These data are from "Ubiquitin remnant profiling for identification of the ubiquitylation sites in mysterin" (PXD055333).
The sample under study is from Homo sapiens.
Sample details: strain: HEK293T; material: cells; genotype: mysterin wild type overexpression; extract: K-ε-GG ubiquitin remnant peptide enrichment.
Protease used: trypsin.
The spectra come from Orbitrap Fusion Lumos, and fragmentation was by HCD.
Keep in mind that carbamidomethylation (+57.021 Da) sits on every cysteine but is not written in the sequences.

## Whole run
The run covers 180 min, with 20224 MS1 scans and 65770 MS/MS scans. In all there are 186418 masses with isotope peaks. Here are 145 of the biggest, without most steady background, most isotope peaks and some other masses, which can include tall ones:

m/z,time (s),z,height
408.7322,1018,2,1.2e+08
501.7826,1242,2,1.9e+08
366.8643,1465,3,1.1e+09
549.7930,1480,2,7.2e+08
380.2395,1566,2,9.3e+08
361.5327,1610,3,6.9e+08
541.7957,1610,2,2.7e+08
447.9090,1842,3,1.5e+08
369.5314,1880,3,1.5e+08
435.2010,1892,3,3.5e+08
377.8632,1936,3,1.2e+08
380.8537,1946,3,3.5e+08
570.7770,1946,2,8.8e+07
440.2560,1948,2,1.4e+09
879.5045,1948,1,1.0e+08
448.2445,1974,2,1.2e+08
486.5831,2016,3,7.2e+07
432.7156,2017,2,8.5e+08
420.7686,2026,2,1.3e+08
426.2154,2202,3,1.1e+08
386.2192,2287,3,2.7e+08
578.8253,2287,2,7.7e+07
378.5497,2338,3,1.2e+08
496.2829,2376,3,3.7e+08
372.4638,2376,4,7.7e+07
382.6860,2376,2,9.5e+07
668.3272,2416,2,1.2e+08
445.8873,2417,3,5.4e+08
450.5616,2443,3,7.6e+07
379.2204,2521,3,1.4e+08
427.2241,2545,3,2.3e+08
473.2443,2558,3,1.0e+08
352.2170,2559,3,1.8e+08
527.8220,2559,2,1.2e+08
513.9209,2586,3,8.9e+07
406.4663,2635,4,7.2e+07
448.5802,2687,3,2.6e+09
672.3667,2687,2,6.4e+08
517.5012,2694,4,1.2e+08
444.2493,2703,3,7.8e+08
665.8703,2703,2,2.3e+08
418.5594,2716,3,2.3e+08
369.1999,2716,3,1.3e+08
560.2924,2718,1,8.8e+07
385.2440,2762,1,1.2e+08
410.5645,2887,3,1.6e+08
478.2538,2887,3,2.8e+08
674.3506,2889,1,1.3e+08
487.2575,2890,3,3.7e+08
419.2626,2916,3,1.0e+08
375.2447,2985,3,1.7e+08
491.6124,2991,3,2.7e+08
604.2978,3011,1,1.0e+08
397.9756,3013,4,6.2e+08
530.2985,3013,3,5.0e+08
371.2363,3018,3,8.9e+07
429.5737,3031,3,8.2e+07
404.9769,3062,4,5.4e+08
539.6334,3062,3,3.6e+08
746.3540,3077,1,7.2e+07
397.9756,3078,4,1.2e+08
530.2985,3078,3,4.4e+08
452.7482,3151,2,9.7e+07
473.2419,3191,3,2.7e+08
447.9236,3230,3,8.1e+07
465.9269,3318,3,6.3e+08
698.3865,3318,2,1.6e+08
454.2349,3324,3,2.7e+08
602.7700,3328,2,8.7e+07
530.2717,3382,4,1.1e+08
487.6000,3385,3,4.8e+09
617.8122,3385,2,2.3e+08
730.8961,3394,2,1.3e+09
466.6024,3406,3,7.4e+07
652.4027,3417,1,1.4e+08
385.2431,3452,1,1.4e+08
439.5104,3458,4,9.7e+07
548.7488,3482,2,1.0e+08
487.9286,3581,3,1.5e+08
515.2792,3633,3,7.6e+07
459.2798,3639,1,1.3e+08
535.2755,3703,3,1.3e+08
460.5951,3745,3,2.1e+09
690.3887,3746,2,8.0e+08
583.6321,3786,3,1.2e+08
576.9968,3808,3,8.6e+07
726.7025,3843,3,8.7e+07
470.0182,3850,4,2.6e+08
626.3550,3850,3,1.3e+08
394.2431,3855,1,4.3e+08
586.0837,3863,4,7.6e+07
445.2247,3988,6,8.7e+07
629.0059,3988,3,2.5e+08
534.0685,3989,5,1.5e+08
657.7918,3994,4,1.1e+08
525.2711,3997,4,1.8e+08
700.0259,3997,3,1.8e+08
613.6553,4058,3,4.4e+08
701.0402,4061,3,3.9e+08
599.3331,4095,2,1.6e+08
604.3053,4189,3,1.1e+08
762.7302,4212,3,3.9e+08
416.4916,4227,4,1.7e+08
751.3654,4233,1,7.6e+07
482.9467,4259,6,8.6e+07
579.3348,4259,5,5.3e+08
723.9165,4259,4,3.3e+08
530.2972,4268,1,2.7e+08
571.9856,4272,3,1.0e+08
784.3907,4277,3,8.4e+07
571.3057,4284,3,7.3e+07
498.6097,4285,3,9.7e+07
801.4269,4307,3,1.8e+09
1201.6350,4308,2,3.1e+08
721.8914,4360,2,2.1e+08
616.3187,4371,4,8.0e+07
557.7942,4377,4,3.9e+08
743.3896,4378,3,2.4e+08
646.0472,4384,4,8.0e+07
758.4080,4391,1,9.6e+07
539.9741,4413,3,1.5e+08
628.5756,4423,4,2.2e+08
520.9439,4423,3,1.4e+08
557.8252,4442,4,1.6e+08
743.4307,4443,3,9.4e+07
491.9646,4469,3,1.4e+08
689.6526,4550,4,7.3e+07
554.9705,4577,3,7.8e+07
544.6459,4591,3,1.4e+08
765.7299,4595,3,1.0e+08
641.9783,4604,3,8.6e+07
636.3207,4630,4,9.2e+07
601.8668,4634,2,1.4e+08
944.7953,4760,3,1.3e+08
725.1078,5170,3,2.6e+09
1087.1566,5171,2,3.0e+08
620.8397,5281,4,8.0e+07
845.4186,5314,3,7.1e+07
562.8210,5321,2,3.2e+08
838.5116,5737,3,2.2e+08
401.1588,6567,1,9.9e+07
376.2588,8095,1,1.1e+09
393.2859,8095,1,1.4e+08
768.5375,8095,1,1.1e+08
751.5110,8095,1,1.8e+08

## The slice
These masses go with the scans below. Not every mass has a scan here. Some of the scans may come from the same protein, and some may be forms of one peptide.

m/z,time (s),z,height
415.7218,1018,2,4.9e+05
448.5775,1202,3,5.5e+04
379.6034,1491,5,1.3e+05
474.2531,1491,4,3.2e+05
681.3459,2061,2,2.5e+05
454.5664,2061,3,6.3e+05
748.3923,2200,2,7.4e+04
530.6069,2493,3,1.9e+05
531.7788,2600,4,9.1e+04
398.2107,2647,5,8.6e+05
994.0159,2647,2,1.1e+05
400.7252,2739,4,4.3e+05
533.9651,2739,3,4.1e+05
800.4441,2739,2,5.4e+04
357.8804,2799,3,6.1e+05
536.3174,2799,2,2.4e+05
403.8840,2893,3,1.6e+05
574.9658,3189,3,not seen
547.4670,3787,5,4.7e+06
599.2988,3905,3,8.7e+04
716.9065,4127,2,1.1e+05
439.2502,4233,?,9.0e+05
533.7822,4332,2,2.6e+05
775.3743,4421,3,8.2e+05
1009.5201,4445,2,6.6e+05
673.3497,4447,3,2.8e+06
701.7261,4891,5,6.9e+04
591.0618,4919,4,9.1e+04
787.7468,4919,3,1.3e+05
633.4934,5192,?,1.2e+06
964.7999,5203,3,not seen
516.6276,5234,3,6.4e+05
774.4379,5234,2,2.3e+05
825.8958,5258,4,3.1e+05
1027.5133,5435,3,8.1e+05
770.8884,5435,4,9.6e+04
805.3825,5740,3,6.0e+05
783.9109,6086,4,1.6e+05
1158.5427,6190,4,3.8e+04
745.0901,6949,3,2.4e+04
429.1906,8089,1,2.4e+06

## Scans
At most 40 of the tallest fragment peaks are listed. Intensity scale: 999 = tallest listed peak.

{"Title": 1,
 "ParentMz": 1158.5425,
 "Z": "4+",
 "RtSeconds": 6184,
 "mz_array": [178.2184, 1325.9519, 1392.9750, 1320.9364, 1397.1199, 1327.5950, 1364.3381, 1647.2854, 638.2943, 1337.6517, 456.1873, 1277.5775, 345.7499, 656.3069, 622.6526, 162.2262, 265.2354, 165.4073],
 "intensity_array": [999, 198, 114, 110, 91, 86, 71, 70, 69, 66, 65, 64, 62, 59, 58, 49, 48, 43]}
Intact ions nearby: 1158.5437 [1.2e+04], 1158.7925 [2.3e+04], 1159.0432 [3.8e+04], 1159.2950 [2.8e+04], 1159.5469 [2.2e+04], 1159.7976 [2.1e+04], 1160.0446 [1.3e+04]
Fragment annotation: 1325.9519 [y(31)^3+]; 456.1873 [b(4)]; 656.3069 [b(6)]; 638.2943 [b(6)-18]
Peptide candidates:
- GPDWSIPILDFVEQKCEVFDDEEESK(gg)LTYTEIHQEYK (confidence 0.30)
- GPDWSIPILDFVEQK(gg)CEVFDDEEESKLTYTEIHQEYK (confidence 0.30)
The fragments leave the site open.
Protein: Cilia- and flagella-associated protein 36 (CFAP36, Q96G28), if the peptide is right

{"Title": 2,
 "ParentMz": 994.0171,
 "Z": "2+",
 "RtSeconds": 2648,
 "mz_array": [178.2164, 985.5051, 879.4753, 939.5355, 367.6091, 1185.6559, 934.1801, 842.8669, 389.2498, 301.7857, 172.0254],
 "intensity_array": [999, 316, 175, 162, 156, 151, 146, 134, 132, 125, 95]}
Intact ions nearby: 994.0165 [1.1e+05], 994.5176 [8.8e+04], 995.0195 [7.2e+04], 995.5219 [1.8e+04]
Fragment annotation: 389.2498 [y(2)]; 939.5355 [y(7)]; 1185.6559 [y(9)]; 879.4753 [y(14)^2+]; 985.5051 [precursor-17^2+]
Peptide candidates:
- NDTKEDVFVHQTAIK(gg)K (confidence 0.80)
- NDTKEDVFVHQTAIKK(gg) (confidence 0.10)
The fragments leave the site open.
Protein: Y-box-binding protein 1 (YBX1, P67809) (or a close relative)

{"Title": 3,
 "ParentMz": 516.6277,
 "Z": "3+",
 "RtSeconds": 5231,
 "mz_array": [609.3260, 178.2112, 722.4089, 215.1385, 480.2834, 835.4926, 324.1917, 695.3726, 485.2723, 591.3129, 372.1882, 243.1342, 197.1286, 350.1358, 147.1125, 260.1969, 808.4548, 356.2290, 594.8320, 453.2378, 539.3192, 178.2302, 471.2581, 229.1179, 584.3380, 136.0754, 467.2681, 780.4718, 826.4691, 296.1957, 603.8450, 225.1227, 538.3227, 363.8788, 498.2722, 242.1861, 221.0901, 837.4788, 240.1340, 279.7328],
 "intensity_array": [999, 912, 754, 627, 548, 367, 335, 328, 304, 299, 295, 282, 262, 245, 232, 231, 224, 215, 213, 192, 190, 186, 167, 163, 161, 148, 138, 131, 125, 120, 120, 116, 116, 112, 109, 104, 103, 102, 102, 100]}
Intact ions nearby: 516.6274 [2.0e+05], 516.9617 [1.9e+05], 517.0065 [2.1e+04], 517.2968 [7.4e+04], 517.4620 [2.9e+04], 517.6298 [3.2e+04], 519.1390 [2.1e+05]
Fragment annotation: 147.1125 [y(1)]; 260.1969 [y(2)]; 480.2834 [y(4)]; 609.3260 [y(5)]; 722.4089 [y(6)]; 835.4926 [y(7)]; 539.3192 [y(8)^2+]; 603.8450 [y(9)^2+]; 243.1342 [b(2)]; 826.4691 [b(6)]; 242.1861 [y(2)-18]; 591.3129 [y(5)-18]; 594.8320 [y(9)-18^2+]; 225.1227 [b(2)-18]; 324.1917 [b(3)-18]; 453.2378 [b(4)-18]; 695.3726 [b(5)-18]; 808.4548 [b(6)-18]; 215.1385 [a(2)]; 221.0901 [int(GY)]; 229.1179 [int(VE)]; 350.1358 [int(EGY)]; 356.2290 [int(K(gg)L)]; 372.1882 [int(EK(gg))]; 471.2581 [int(VEK(gg))]; 485.2723 [int(EK(gg)L)]; 584.3380 [int(LVEK(gg))]; 136.0754 [immonium Y]
Peptide candidates:
- ELVEK(gg)LLEGYLK (confidence 0.99)
Protein: Cilia- and flagella-associated protein 36 (CFAP36, Q96G28)

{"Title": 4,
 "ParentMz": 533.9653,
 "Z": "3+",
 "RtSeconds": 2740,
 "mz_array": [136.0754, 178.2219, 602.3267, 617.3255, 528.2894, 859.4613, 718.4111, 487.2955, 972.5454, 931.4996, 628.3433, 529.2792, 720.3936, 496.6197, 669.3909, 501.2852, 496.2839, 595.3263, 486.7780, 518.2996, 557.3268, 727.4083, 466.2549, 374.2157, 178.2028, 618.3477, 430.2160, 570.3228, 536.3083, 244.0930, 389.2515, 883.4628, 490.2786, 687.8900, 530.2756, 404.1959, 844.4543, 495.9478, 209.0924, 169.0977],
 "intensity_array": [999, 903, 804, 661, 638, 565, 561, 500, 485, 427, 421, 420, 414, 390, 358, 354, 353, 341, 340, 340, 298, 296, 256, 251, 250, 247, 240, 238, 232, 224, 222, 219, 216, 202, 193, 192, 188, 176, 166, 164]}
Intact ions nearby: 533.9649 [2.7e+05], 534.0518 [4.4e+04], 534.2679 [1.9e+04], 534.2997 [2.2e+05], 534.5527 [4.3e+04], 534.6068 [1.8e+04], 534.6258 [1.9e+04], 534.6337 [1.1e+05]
Fragment annotation: 374.2157 [y(3)]; 487.2955 [y(4)]; 602.3267 [y(5)]; 844.4543 [y(6)]; 931.4996 [y(7)]; 466.2549 [y(7)^2+]; 570.3228 [b(6)]; 669.3909 [b(7)]; 496.2839 [b(5)-17]; 528.2894 [precursor-17^3+]
Peptide candidates:
- KAALEGVSK(gg)DLQAR (confidence 0.90)
Protein: E3 ubiquitin-protein ligase TRIM32 (TRIM32, Q13049)

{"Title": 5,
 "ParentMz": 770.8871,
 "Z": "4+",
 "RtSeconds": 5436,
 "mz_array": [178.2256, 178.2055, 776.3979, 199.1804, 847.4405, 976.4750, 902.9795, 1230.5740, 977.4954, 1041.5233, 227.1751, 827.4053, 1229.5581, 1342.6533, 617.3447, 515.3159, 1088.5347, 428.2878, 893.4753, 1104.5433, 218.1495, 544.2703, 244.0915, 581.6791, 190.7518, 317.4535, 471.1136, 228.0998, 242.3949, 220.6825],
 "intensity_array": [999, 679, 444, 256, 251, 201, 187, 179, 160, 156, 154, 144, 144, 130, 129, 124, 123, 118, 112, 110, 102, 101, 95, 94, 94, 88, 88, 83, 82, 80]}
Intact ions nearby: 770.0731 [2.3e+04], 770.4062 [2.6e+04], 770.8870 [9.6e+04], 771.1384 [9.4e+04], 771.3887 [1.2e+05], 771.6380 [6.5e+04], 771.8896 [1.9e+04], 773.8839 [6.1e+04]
Fragment annotation: 218.1495 [y(2)]; 428.2878 [y(4)]; 515.3159 [y(5)]; 776.3979 [y(7)]; 847.4405 [y(8)]; 976.4750 [y(9)]; 1104.5433 [y(10)]; 227.1751 [b(2)]; 199.1804 [a(2)]
Peptide candidates:
- LLEGYLK(gg)EIGINEDQFQEACTSPLAK (confidence 0.90)
Protein: Cilia- and flagella-associated protein 36 (CFAP36, Q96G28)

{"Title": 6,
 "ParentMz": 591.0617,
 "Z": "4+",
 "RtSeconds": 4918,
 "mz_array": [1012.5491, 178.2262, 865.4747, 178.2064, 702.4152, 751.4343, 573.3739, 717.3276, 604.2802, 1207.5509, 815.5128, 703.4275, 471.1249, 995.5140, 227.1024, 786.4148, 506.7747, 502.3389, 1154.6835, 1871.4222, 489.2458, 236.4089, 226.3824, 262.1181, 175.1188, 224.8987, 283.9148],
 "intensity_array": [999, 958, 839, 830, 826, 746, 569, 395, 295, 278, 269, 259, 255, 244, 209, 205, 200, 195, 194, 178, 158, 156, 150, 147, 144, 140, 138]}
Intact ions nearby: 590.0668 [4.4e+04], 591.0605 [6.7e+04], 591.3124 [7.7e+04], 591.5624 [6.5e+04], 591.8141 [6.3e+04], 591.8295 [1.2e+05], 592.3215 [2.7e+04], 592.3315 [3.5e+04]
Fragment annotation: 175.1188 [y(1)]; 502.3389 [y(4)]; 573.3739 [y(5)]; 702.4152 [y(6)]; 1154.6835 [y(10)]; 1207.5509 [b(11)]; 604.2802 [b(11)^2+]; 717.3276 [b(13)^2+]
Peptide candidates:
- SAK(gg)HGSGAFYSPELLEALTLR (confidence 0.90)
Protein: Protein KTI12 homolog (KTI12, Q96EK9)

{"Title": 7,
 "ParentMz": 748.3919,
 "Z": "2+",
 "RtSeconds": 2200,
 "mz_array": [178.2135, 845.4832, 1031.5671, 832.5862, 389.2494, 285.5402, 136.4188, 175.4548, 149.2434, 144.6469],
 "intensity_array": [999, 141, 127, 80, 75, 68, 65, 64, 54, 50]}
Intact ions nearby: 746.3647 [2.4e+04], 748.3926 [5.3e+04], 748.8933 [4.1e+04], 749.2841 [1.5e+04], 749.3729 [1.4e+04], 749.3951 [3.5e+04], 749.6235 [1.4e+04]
Fragment annotation: 389.2494 [y(2)]; 845.4832 [y(8)]; 1031.5671 [y(9)]
Peptide candidates:
- AQQHWGSGVGVK(gg)K (confidence 0.80)
- AQQHWGSGVGVKK(gg) (confidence 0.05)
The fragments leave the site open.
Protein: DNA polymerase delta subunit 2 (POLD2, P49005)

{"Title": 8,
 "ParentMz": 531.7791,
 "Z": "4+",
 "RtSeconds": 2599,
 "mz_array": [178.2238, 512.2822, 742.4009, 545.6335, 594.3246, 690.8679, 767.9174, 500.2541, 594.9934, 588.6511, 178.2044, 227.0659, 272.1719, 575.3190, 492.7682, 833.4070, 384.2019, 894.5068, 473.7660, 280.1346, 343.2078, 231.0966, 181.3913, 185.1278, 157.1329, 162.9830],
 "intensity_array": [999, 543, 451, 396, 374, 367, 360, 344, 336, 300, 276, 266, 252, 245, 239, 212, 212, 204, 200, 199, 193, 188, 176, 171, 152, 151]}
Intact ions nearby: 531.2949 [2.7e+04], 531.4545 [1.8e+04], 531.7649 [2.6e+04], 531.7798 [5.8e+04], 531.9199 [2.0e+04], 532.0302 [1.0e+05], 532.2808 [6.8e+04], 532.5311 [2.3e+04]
Fragment annotation: 272.1719 [y(2)]; 500.2541 [y(4)]; 742.4009 [y(5)]; 492.7682 [y(6)^2+]; 767.9174 [y(11)^2+]; 512.2822 [y(11)^3+]; 594.3246 [y(13)^3+]; 690.8679 [y(10)-17^2+]; 227.0659 [b(2)-18]; 157.1329 [int(AI-28)]; 185.1278 [int(AI)]; 384.2019 [int(FVH)]
Peptide candidates:
- EDVFVHQTAIK(gg)K(gg)NNPR (confidence 0.40)
Protein: Y-box-binding protein 1 (YBX1, P67809) (or a close relative), if the peptide is right

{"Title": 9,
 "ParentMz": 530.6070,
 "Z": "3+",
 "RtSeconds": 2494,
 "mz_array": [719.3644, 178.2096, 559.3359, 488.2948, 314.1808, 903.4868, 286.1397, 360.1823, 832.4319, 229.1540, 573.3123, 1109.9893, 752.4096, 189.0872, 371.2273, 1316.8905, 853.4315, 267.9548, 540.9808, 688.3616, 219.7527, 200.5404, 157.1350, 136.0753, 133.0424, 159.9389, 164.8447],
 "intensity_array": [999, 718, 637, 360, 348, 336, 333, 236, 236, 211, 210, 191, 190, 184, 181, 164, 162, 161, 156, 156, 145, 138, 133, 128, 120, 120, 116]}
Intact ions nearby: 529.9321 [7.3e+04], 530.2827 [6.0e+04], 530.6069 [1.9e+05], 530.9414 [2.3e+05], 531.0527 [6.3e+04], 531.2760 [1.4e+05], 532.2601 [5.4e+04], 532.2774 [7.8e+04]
Fragment annotation: 488.2948 [y(3)]; 559.3359 [y(4)]; 719.3644 [y(5)]; 360.1823 [y(5)^2+]; 832.4319 [y(6)]; 903.4868 [y(7)]; 573.3123 [y(8)^2+]; 853.4315 [b(7)-18]; 189.0872 [a(2)]; 314.1808 [int(K(gg)A)]; 133.0424 [immonium C(cam)]
Peptide candidates:
- ESEVK(gg)ALCAK(gg)AR (confidence 0.90)
Protein: Serine/threonine-protein phosphatase 4 catalytic subunit (PPP4C, P60510)

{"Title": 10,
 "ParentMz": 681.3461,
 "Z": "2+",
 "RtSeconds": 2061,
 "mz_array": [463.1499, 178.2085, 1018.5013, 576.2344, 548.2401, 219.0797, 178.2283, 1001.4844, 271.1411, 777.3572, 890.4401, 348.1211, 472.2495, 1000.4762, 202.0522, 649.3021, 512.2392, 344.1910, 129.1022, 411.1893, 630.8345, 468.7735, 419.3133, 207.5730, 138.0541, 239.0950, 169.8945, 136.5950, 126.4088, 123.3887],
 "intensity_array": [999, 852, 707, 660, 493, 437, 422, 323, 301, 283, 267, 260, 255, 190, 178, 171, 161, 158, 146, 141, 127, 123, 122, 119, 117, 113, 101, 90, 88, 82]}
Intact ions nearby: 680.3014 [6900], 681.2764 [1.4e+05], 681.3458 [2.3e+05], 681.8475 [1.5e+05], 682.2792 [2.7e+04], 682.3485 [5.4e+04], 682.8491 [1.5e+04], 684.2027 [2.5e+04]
Fragment annotation: 649.3021 [y(5)]; 777.3572 [y(6)]; 890.4401 [y(7)]; 1018.5013 [y(8)]; 630.8345 [y(9)^2+]; 344.1910 [b(2)]; 472.2495 [b(3)]; 129.1022 [y(1)-18]; 1000.4762 [y(8)-18]; 1001.4844 [y(8)-17]
Peptide candidates:
- TK(gg)QIQNMEQK (confidence 0.99)
Protein: Cilia- and flagella-associated protein 36 (CFAP36, Q96G28)

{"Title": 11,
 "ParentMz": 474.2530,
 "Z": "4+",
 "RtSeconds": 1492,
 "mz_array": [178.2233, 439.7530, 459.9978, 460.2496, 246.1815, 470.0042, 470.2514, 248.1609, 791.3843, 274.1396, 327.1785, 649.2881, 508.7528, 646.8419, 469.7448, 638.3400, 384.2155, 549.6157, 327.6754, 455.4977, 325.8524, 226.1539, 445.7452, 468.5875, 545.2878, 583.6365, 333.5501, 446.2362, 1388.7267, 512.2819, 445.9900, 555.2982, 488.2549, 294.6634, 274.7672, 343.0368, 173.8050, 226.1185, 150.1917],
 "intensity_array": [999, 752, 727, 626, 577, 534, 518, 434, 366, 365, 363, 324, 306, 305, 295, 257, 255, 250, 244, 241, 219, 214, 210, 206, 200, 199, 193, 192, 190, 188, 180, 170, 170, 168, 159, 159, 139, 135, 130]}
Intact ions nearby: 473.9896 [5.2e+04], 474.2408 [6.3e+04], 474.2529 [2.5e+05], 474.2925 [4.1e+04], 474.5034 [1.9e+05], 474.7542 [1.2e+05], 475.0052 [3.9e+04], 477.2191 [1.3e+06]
Fragment annotation: 248.1609 [y(2)]; 791.3843 [y(6)]; 508.7528 [y(8)^2+]; 327.1785 [b(5)^2+]; 439.7530 [b(7)^2+]; 325.8524 [b(8)^3+]; 638.3400 [b(11)^2+]; 549.6157 [b(13)^3+]; 469.7448 [precursor-18^4+]; 470.0042 [precursor-17^4+]; 470.2514 [precursor-17^4+ M+1]
Peptide candidates:
- RRPENPKPQDGK(gg)ETK (confidence 0.90)
Protein: Y-box-binding protein 1 (YBX1, P67809)

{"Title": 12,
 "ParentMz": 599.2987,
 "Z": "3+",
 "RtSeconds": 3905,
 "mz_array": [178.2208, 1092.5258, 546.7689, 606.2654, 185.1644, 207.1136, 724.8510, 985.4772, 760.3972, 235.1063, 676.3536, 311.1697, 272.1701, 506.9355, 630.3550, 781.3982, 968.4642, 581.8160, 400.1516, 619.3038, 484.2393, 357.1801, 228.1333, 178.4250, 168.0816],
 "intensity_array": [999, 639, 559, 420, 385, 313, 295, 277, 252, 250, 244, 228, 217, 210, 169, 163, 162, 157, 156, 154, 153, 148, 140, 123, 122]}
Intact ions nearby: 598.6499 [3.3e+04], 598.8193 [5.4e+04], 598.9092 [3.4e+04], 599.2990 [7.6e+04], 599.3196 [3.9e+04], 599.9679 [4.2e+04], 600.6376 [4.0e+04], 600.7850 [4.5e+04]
Fragment annotation: 606.2654 [y(5)]; 1092.5258 [y(8)]; 546.7689 [y(8)^2+]; 724.8510 [y(11)^2+]; 781.3982 [y(12)^2+]; 235.1063 [b(2)]; 207.1136 [a(2)]
Peptide candidates:
- YAILNEPFK(gg)GEMNR (confidence 0.90)
Protein: Chromodomain-helicase-DNA-binding protein 4 (CHD4, Q14839)

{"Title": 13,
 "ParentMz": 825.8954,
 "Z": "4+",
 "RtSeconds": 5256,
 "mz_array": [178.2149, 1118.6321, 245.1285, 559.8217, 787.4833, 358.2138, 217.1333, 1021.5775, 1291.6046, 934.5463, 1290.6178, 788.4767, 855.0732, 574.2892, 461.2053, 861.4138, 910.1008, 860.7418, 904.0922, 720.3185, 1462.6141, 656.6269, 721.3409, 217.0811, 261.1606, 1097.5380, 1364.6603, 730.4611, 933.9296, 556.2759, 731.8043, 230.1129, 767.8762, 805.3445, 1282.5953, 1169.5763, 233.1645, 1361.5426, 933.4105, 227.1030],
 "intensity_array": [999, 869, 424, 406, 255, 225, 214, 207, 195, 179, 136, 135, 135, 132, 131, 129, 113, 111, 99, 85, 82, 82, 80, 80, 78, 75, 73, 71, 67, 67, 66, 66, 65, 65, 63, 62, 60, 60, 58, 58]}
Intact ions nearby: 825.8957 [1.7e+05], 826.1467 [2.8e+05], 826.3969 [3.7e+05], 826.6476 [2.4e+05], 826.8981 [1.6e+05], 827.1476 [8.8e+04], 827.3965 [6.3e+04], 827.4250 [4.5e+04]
Fragment annotation: 730.4611 [y(5)]; 787.4833 [y(6)]; 934.5463 [y(7)]; 1021.5775 [y(8)]; 1118.6321 [y(9)]; 559.8217 [y(9)^2+]; 1097.5380 [y(18)^2+]; 1290.6178 [y(21)^2+]; 860.7418 [y(21)^3+]; 217.0811 [b(2)]; 461.2053 [b(4)]; 574.2892 [b(5)]; 556.2759 [b(5)-18]; 217.1333 [int(PF-28)]; 227.1030 [int(PE)]; 233.1645 [int(FI-28)]; 245.1285 [int(PF)]; 261.1606 [int(FI)]; 358.2138 [int(PFI)]; 720.3185 [int(PECPHV)]
Peptide candidates:
- TDPFIFPECPHVYFCGNTPSFGSK(gg)IIR (confidence 0.90)
Protein: DNA polymerase delta subunit 2 (POLD2, P49005)

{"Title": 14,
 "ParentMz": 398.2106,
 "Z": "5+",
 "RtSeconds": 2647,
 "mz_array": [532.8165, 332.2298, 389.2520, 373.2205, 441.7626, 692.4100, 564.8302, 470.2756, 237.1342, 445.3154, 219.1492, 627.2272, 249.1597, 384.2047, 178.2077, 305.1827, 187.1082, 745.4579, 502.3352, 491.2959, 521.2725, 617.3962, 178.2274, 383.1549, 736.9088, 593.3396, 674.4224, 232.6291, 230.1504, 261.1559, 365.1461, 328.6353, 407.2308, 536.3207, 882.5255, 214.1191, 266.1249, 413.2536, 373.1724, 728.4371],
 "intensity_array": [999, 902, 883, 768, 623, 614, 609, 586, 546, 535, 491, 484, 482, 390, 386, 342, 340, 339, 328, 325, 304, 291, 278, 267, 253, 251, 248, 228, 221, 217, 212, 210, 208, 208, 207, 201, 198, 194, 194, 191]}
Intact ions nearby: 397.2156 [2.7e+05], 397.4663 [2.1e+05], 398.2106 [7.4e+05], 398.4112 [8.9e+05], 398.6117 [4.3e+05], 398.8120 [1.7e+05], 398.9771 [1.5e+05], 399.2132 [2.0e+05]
Fragment annotation: 389.2520 [y(2)]; 502.3352 [y(3)]; 674.4224 [y(5)]; 470.2756 [y(7)^2+]; 593.3396 [y(9)^2+]
Peptide candidates:
- NDTKEDVFVHQTAIK(gg)K (confidence 0.55)
- NDTKEDVFVHQTAIKK(gg) (confidence 0.30)
The fragments leave the site open.
Protein: Y-box-binding protein 1 (YBX1, P67809) (or a close relative)

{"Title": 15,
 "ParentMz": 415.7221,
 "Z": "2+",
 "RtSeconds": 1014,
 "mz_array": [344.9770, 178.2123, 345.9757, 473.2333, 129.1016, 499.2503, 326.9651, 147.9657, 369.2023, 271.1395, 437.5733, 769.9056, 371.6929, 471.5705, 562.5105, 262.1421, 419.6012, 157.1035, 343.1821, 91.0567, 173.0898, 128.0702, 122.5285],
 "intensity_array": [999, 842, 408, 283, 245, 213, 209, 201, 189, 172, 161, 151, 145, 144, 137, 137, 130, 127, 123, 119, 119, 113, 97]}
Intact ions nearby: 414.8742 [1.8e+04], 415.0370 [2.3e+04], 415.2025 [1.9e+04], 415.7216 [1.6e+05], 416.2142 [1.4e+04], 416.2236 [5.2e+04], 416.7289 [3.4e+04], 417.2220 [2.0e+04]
Fragment annotation: 473.2333 [b(4)]; 129.1016 [y(1)-18]
Peptide candidates:
- KQTDPNK (confidence 0.60)
Protein: MAM domain-containing glycosylphosphatidylinositol anchor protein 1 (MDGA1, Q8NFP4), if the peptide is right

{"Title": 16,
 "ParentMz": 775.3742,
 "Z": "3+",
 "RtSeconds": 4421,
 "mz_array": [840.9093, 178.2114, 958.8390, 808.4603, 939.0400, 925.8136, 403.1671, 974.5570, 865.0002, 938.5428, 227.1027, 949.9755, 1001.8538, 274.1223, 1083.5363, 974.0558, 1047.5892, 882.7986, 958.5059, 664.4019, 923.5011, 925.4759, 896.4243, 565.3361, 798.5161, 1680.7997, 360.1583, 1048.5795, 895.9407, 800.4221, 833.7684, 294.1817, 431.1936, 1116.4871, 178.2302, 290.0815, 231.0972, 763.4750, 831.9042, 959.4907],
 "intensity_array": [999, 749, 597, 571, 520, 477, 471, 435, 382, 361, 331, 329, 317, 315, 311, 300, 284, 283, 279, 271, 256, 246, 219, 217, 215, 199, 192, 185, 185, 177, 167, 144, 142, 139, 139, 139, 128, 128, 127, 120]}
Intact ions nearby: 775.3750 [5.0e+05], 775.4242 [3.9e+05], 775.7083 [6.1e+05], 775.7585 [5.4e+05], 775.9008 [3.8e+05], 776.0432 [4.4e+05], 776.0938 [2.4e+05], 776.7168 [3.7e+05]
Fragment annotation: 294.1817 [y(2)]; 565.3361 [y(5)]; 664.4019 [y(6)]; 763.4750 [y(7)]; 923.5011 [y(8)]; 1083.5363 [y(9)]; 1680.7997 [y(13)]; 840.9093 [y(13)^2+]; 274.1223 [b(2)]; 403.1671 [b(3)]; 831.9042 [y(13)-18^2+]; 895.9407 [y(14)-18^2+]; 896.4243 [y(14)-17^2+]
Peptide candidates:
- LCELQPEEK(gg)CCVVGTLFK (confidence 0.99)
Protein: DNA polymerase delta subunit 2 (POLD2, P49005)

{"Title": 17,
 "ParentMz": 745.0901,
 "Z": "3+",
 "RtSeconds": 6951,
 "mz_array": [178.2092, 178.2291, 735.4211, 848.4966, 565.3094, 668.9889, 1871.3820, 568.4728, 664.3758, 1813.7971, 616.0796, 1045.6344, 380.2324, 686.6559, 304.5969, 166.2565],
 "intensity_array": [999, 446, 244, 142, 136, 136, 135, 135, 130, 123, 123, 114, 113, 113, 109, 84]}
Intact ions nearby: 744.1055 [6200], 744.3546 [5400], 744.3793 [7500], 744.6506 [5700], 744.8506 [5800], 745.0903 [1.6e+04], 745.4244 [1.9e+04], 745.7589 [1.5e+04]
Fragment annotation: 565.3094 [y(5)]; 664.3758 [y(6)]; 735.4211 [y(7)]; 848.4966 [y(8)]
Peptide candidates:
- GTIDVSK(gg)LVTGTVLAVFGSVR (confidence 0.60)
Protein: DNA polymerase delta subunit 2 (POLD2, P49005), if the peptide is right

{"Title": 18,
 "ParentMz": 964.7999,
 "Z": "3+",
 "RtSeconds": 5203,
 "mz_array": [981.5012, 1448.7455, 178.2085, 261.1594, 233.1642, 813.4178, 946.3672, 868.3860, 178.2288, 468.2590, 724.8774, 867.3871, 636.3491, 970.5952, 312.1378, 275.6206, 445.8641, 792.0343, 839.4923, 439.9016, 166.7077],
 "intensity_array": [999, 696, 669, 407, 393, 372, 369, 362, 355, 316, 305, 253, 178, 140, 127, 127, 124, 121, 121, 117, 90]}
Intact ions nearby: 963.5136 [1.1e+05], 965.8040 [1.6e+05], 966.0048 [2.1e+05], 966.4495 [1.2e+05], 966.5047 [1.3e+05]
Fragment annotation: 981.5012 [y(9)]; 1448.7455 [y(12)]; 724.8774 [y(12)^2+]; 261.1594 [b(2)]; 233.1642 [a(2)]; 468.2590 [int(PQK(gg))]; 636.3491 [int(PQK(gg)PA)]
Peptide candidates:
- FLVEDYCFADLAPQK(gg)PAPPLDTDR (confidence 0.60)
Protein: DNA polymerase delta subunit 2 (POLD2, P49005), if the peptide is right

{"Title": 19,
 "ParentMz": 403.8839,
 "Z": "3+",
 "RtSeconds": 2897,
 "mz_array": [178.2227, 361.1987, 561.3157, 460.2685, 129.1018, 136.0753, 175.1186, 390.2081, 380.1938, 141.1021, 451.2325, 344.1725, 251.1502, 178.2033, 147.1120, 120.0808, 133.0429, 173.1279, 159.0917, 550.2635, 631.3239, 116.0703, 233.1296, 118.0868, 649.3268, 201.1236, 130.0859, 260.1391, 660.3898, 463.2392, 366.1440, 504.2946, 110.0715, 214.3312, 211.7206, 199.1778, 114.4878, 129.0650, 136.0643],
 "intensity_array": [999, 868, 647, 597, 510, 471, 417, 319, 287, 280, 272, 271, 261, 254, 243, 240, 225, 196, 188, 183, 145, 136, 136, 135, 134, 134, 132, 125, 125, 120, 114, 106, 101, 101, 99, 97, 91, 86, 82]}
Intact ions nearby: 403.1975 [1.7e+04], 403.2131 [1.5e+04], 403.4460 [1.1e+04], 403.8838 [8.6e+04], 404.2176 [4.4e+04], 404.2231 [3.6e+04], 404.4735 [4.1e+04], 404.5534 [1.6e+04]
Fragment annotation: 175.1186 [y(1)]; 361.1987 [y(2)]; 460.2685 [y(3)]; 561.3157 [y(4)]; 660.3898 [y(5)]; 463.2392 [b(3)]; 550.2635 [b(4)]; 649.3268 [b(5)]; 344.1725 [y(2)-17]; 631.3239 [b(5)-18]; 173.1279 [int(VT-28)]; 201.1236 [int(VT)]; 136.0753 [immonium Y]; 159.0917 [immonium W]
Peptide candidates:
- K(gg)YGSVTVWR (confidence 0.99)
Protein: Serine/threonine-protein phosphatase 4 catalytic subunit (PPP4C, P60510)

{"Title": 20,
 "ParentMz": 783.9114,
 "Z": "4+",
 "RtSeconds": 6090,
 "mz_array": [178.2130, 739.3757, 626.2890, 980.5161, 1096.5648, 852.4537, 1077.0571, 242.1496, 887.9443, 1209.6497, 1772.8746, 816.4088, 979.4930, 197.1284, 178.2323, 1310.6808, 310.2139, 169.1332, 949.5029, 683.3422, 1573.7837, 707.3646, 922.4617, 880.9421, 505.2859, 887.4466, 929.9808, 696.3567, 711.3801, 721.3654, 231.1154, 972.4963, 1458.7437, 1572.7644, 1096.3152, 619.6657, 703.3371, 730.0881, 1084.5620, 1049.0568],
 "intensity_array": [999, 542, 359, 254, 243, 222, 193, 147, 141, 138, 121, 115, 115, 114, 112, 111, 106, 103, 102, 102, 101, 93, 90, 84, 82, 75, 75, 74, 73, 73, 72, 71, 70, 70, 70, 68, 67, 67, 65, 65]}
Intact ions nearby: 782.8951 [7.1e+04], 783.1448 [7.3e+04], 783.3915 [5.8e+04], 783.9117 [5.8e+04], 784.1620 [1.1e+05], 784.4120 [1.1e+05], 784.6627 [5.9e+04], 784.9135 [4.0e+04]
Fragment annotation: 505.2859 [y(4)]; 707.3646 [y(6)]; 949.5029 [y(7)]; 1096.5648 [y(8)]; 1209.6497 [y(9)]; 1310.6808 [y(10)]; 1572.7644 [y(12)]; 1772.8746 [y(14)]; 922.4617 [y(15)^2+]; 1077.0571 [y(18)^2+]; 626.2890 [b(6)]; 739.3757 [b(7)]; 852.4537 [b(8)]; 980.5161 [b(9)]; 721.3654 [b(7)-18]; 711.3801 [a(7)]; 169.1332 [int(PV-28)]; 197.1284 [int(PV)]; 231.1154 [int(MV)]; 242.1496 [int(LQ)]; 310.2139 [int(PVL)]
Peptide candidates:
- THTSQAILQPVLAAEDFTIFK(gg)AMMVQK (confidence 0.98)
Protein: Cilia- and flagella-associated protein 36 (CFAP36, Q96G28)

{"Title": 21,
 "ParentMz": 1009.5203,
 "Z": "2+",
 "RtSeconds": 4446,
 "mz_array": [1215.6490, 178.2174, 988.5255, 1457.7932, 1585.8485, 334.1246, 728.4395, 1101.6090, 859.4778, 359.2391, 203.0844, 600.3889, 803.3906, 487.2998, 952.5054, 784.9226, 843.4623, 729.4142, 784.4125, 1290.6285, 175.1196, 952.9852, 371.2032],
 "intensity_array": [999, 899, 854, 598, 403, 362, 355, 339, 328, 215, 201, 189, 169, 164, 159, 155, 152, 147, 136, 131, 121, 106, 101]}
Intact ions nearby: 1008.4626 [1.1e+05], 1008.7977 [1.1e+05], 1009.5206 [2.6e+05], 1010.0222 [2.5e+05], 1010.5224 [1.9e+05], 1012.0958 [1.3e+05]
Fragment annotation: 175.1196 [y(1)]; 359.2391 [y(3)]; 487.2998 [y(4)]; 600.3889 [y(5)]; 728.4395 [y(6)]; 859.4778 [y(7)]; 988.5255 [y(8)]; 1101.6090 [y(9)]; 1215.6490 [y(10)]; 1457.7932 [y(11)]; 1585.8485 [y(12)]; 203.0844 [b(2)]; 334.1246 [b(3)]; 803.3906 [b(6)]; 784.4125 [y(12)-18^2+]; 784.9226 [y(12)-17^2+]; 371.2032 [int(QK(gg))]
Peptide candidates:
- AMMVQK(gg)NIEMQLQAIR (confidence 0.99)
Protein: Cilia- and flagella-associated protein 36 (CFAP36, Q96G28)

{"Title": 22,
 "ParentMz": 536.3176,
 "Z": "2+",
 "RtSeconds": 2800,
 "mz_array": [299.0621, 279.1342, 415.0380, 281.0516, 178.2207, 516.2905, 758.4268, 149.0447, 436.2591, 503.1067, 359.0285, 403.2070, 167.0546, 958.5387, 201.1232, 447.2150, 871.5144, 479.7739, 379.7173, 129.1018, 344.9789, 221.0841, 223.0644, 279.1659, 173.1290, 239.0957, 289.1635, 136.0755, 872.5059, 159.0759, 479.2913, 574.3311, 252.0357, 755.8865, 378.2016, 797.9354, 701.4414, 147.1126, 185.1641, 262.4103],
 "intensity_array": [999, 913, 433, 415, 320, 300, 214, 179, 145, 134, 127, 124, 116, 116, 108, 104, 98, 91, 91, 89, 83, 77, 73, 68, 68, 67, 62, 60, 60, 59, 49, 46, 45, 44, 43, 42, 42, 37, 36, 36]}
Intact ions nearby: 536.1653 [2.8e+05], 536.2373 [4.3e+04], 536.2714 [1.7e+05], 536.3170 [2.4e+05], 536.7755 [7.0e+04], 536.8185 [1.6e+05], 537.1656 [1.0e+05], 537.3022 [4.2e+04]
Fragment annotation: 289.1635 [y(3)]; 403.2070 [y(4)]; 516.2905 [y(5)]; 758.4268 [y(6)]; 379.7173 [y(6)^2+]; 871.5144 [y(7)]; 436.2591 [y(7)^2+]; 958.5387 [y(8)]; 479.7739 [y(8)^2+]; 201.1232 [b(2)]; 173.1290 [a(2)]
Peptide candidates:
- LSLK(gg)LNGGR (confidence 0.99)
Protein: Small nuclear ribonucleoprotein G (SNRPG, P62308)

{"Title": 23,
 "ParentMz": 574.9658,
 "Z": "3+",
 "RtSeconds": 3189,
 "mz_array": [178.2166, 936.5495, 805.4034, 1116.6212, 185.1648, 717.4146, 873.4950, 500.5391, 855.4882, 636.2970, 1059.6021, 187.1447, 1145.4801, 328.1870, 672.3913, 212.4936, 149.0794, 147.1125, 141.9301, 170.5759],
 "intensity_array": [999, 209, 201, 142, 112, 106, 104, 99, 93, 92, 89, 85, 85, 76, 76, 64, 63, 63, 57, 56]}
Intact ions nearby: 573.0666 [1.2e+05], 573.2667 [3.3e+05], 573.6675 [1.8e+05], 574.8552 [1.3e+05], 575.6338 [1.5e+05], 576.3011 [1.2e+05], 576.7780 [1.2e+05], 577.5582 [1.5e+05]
Fragment annotation: 147.1125 [y(1)]; 873.4950 [y(6)]; 1059.6021 [y(8)]; 1116.6212 [y(9)]; 805.4034 [y(14)^2+]
Peptide candidates:
- LGEGSYGSVYK(gg)AIHK (confidence 0.90)
Protein: Serine/threonine-protein kinase 4 (STK4, Q13043)

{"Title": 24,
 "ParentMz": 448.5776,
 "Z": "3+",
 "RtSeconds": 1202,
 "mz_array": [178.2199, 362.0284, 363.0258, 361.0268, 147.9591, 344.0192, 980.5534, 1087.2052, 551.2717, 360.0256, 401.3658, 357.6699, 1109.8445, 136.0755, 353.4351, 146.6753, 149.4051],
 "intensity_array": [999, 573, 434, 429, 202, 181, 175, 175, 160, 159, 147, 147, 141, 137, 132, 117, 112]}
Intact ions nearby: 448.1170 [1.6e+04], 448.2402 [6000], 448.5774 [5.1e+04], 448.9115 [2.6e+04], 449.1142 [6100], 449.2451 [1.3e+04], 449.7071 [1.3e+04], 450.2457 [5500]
Fragment annotation: 551.2717 [b(4)]; 357.6699 [b(5)^2+]; 136.0755 [immonium Y]
Peptide candidates:
- QREHYLK(gg)QK (confidence 0.70)
- QREHYLKQK(gg) (confidence 0.15)
The fragments leave the site open.
Protein: Cilia- and flagella-associated protein 36 (CFAP36, Q96G28)

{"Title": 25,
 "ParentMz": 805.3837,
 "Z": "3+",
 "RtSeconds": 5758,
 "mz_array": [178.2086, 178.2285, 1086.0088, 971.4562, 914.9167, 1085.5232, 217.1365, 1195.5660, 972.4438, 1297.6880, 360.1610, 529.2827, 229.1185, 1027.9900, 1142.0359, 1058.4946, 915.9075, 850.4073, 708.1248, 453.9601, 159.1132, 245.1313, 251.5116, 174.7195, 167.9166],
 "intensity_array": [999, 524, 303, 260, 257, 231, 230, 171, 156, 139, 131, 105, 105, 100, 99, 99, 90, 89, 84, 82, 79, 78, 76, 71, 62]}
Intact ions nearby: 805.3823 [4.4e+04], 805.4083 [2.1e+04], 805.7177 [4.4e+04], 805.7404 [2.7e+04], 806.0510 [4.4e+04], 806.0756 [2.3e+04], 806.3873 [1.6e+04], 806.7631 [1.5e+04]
Fragment annotation: 1058.4946 [y(7)]; 1195.5660 [y(8)]; 914.9167 [y(13)^2+]; 971.4562 [y(14)^2+]; 1027.9900 [y(15)^2+]; 1085.5232 [y(16)^2+]; 1142.0359 [y(17)^2+]; 245.1313 [b(2)]; 360.1610 [b(3)]; 217.1365 [a(2)]
Peptide candidates:
- MLDLLEDFLEHEGYK(gg)YER (confidence 0.90)
Protein: Chromodomain-helicase-DNA-binding protein 4 (CHD4, Q14839)

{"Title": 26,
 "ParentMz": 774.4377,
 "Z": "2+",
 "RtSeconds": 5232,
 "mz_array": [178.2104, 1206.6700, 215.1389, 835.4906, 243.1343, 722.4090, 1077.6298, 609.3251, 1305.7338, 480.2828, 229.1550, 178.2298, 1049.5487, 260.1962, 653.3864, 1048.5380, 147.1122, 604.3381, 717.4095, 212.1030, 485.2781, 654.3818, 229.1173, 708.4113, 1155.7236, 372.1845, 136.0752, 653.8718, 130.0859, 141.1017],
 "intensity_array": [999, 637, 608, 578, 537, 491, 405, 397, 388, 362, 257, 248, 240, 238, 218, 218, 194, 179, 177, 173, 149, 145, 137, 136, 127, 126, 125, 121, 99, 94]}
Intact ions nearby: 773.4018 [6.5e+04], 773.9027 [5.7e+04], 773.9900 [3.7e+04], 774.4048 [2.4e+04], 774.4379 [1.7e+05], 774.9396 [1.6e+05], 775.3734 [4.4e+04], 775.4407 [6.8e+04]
Same neutral mass as scan 3, at another charge and at about the same time. Recurring here: that scan's b(2), y(1), y(2), y(4), y(5), y(6) and y(7).
Fragment annotation: 147.1122 [y(1)]; 260.1962 [y(2)]; 480.2828 [y(4)]; 609.3251 [y(5)]; 722.4090 [y(6)]; 835.4906 [y(7)]; 1077.6298 [y(8)]; 1206.6700 [y(9)]; 1305.7338 [y(10)]; 243.1343 [b(2)]; 130.0859 [y(1)-17]; 215.1389 [a(2)]; 229.1173 [int(VE)]; 372.1845 [int(EK(gg))]; 136.0752 [immonium Y]
Peptide candidates:
- ELVEK(gg)LLEGYLK (confidence 0.99)
Protein: Cilia- and flagella-associated protein 36 (CFAP36, Q96G28)

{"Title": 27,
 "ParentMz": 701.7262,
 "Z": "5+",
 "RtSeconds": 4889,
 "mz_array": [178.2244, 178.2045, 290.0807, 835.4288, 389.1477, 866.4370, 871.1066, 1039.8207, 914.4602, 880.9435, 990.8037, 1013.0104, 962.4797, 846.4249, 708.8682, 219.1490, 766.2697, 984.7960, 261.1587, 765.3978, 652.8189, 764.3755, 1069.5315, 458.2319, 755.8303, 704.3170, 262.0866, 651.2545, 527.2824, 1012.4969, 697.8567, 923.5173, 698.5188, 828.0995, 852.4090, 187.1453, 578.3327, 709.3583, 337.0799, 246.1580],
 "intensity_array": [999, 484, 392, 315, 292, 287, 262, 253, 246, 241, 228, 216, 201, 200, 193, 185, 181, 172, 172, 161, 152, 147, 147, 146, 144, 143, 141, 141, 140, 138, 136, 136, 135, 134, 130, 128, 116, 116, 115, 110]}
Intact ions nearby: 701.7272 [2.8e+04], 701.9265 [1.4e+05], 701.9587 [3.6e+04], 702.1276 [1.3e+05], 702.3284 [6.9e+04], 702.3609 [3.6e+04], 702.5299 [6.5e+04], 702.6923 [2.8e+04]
Fragment annotation: 261.1587 [y(1)]; 708.8682 [y(10)^2+]; 765.3978 [y(11)^2+]; 1012.4969 [y(15)^2+]; 290.0807 [b(2)]; 389.1477 [b(3)]; 651.2545 [b(5)]; 766.2697 [b(6)]; 262.0866 [a(2)]
Peptide candidates:
- CEVFDDEEESKLTYTEIHQEYKELVEK(gg) (confidence 0.65)
- CEVFDDEEESKLTYTEIHQEYK(gg)ELVEK (confidence 0.20)
The fragments leave the site open.
Protein: Cilia- and flagella-associated protein 36 (CFAP36, Q96G28)

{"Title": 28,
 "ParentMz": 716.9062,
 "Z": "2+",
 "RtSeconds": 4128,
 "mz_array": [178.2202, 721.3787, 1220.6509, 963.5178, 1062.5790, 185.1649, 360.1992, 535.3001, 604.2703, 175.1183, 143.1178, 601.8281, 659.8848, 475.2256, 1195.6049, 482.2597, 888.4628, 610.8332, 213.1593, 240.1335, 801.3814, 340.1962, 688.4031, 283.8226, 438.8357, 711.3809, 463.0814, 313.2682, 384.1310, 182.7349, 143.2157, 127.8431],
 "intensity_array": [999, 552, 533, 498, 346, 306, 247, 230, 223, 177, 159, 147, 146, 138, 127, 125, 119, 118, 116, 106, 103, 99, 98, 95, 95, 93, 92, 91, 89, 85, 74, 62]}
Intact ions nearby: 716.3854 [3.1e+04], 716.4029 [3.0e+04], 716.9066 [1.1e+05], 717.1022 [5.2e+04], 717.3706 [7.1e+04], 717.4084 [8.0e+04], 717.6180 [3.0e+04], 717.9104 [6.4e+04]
Fragment annotation: 175.1183 [y(1)]; 535.3001 [y(4)]; 721.3787 [y(5)]; 963.5178 [y(6)]; 482.2597 [y(6)^2+]; 1062.5790 [y(7)]; 1220.6509 [y(9)]; 610.8332 [y(9)^2+]; 213.1593 [b(2)]; 601.8281 [y(9)-18^2+]; 185.1649 [a(2)]
Peptide candidates:
- VLGTVK(gg)WFNVR (confidence 0.99)
Protein: Y-box-binding protein 1 (YBX1, P67809) (or a close relative)

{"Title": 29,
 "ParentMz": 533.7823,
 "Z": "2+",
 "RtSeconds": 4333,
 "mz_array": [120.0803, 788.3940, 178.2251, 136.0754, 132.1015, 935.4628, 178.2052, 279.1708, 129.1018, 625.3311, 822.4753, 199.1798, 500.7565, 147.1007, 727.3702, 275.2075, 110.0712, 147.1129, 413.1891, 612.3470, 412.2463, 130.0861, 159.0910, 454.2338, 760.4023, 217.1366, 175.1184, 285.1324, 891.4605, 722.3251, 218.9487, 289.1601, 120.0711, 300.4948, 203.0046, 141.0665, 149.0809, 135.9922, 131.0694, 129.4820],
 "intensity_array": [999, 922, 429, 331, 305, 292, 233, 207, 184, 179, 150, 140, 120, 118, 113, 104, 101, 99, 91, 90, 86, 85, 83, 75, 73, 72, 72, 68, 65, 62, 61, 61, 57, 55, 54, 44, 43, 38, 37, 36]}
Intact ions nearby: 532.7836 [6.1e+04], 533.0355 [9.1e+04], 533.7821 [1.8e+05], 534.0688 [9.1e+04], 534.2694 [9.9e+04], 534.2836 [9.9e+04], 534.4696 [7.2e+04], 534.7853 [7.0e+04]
Fragment annotation: 132.1015 [y(1)]; 279.1708 [y(2)]; 727.3702 [y(6)]; 625.3311 [b(5)]; 788.3940 [b(6)]; 935.4628 [b(7)]; 760.4023 [a(6)]; 120.0803 [immonium F]; 136.0754 [immonium Y]
Peptide candidates:
- K(gg)PVADYFL (confidence 0.95)
Protein: Serine/threonine-protein phosphatase 4 catalytic subunit (PPP4C, P60510)

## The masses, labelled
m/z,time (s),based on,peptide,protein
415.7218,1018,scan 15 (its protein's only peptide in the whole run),KQTDPNK (uncertain),"MDGA1, if the peptide is right (rests on one peptide)"
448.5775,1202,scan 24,QREHYLK(gg)QK (site uncertain),CFAP36
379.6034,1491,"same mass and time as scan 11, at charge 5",RRPENPKPQDGK(gg)ETK,YBX1
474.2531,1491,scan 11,RRPENPKPQDGK(gg)ETK,YBX1
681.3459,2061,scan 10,TK(gg)QIQNMEQK,CFAP36
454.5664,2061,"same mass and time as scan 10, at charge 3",TK(gg)QIQNMEQK,CFAP36
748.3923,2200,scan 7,AQQHWGSGVGVK(gg)K (site uncertain),POLD2
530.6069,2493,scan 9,ESEVK(gg)ALCAK(gg)AR,PPP4C
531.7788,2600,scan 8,EDVFVHQTAIK(gg)K(gg)NNPR (only a guess),"YBX1 (or a close relative), if the peptide is right"
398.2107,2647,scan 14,NDTKEDVFVHQTAIK(gg)K (site uncertain),YBX1 (or a close relative)
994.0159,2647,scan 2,NDTKEDVFVHQTAIK(gg)K (site uncertain),YBX1 (or a close relative)
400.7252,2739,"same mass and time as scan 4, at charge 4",KAALEGVSK(gg)DLQAR,TRIM32
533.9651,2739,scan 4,KAALEGVSK(gg)DLQAR,TRIM32
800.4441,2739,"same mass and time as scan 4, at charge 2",KAALEGVSK(gg)DLQAR,TRIM32
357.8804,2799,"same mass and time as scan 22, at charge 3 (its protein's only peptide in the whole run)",LSLK(gg)LNGGR,SNRPG (rests on one peptide)
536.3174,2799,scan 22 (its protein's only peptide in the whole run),LSLK(gg)LNGGR,SNRPG (rests on one peptide)
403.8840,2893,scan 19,K(gg)YGSVTVWR,PPP4C
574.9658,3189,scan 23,LGEGSYGSVYK(gg)AIHK,STK4
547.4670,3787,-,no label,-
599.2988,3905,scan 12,YAILNEPFK(gg)GEMNR,CHD4
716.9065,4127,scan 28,VLGTVK(gg)WFNVR,YBX1 (or a close relative)
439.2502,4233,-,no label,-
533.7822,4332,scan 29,K(gg)PVADYFL,PPP4C
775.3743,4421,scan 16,LCELQPEEK(gg)CCVVGTLFK,POLD2
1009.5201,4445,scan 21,AMMVQK(gg)NIEMQLQAIR,CFAP36
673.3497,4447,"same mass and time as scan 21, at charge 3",AMMVQK(gg)NIEMQLQAIR,CFAP36
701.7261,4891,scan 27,CEVFDDEEESKLTYTEIHQEYKELVEK(gg) (site uncertain),CFAP36
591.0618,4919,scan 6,SAK(gg)HGSGAFYSPELLEALTLR,KTI12
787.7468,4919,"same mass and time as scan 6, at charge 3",SAK(gg)HGSGAFYSPELLEALTLR,KTI12
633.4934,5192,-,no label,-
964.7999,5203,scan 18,FLVEDYCFADLAPQK(gg)PAPPLDTDR (uncertain),"POLD2, if the peptide is right"
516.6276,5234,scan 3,ELVEK(gg)LLEGYLK,CFAP36
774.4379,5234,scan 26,ELVEK(gg)LLEGYLK,CFAP36
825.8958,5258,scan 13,TDPFIFPECPHVYFCGNTPSFGSK(gg)IIR,POLD2
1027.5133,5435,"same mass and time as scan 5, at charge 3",LLEGYLK(gg)EIGINEDQFQEACTSPLAK,CFAP36
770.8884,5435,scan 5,LLEGYLK(gg)EIGINEDQFQEACTSPLAK,CFAP36
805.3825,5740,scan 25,MLDLLEDFLEHEGYK(gg)YER,CHD4
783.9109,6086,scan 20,THTSQAILQPVLAAEDFTIFK(gg)AMMVQK,CFAP36
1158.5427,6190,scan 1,GPDWSIPILDFVEQKCEVFDDEEESK(gg)LTYTEIHQEYK (only a guess),"CFAP36, if the peptide is right"
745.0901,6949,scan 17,GTIDVSK(gg)LVTGTVLAVFGSVR (uncertain),"POLD2, if the peptide is right"
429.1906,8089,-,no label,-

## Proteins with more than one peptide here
- Scans 2, 11, 14 and 28: 3 peptides of Y-box-binding protein 1 (YBX1, P67809). These scans cover residues 59-69, 78-93 and 290-304 of its 324 residues. 2 of the peptides could also come from a close relative. Scan 8 may belong here too.
- Scans 3, 5, 10, 20, 21, 24, 26 and 27: 7 peptides of Cilia- and flagella-associated protein 36 (CFAP36, Q96G28). These scans cover residues 37-126, 271-279 and 292-301 of its 342 residues. Scan 1 may belong here too.
- Scans 7, 13 and 16: 3 peptides of DNA polymerase delta subunit 2 (POLD2, P49005). These scans cover residues 69-99 and 390-416 of its 469 residues. Scans 17 and 18 may belong here too.
- Scans 9, 19 and 29: 3 peptides of Serine/threonine-protein phosphatase 4 catalytic subunit (PPP4C, P60510). These scans cover residues 22-33, 133-141 and 300-307 of its 307 residues.
- Scans 12 and 25: 2 peptides of Chromodomain-helicase-DNA-binding protein 4 (CHD4, Q14839). These scans cover residues 1078-1095 and 1758-1771 of its 1912 residues.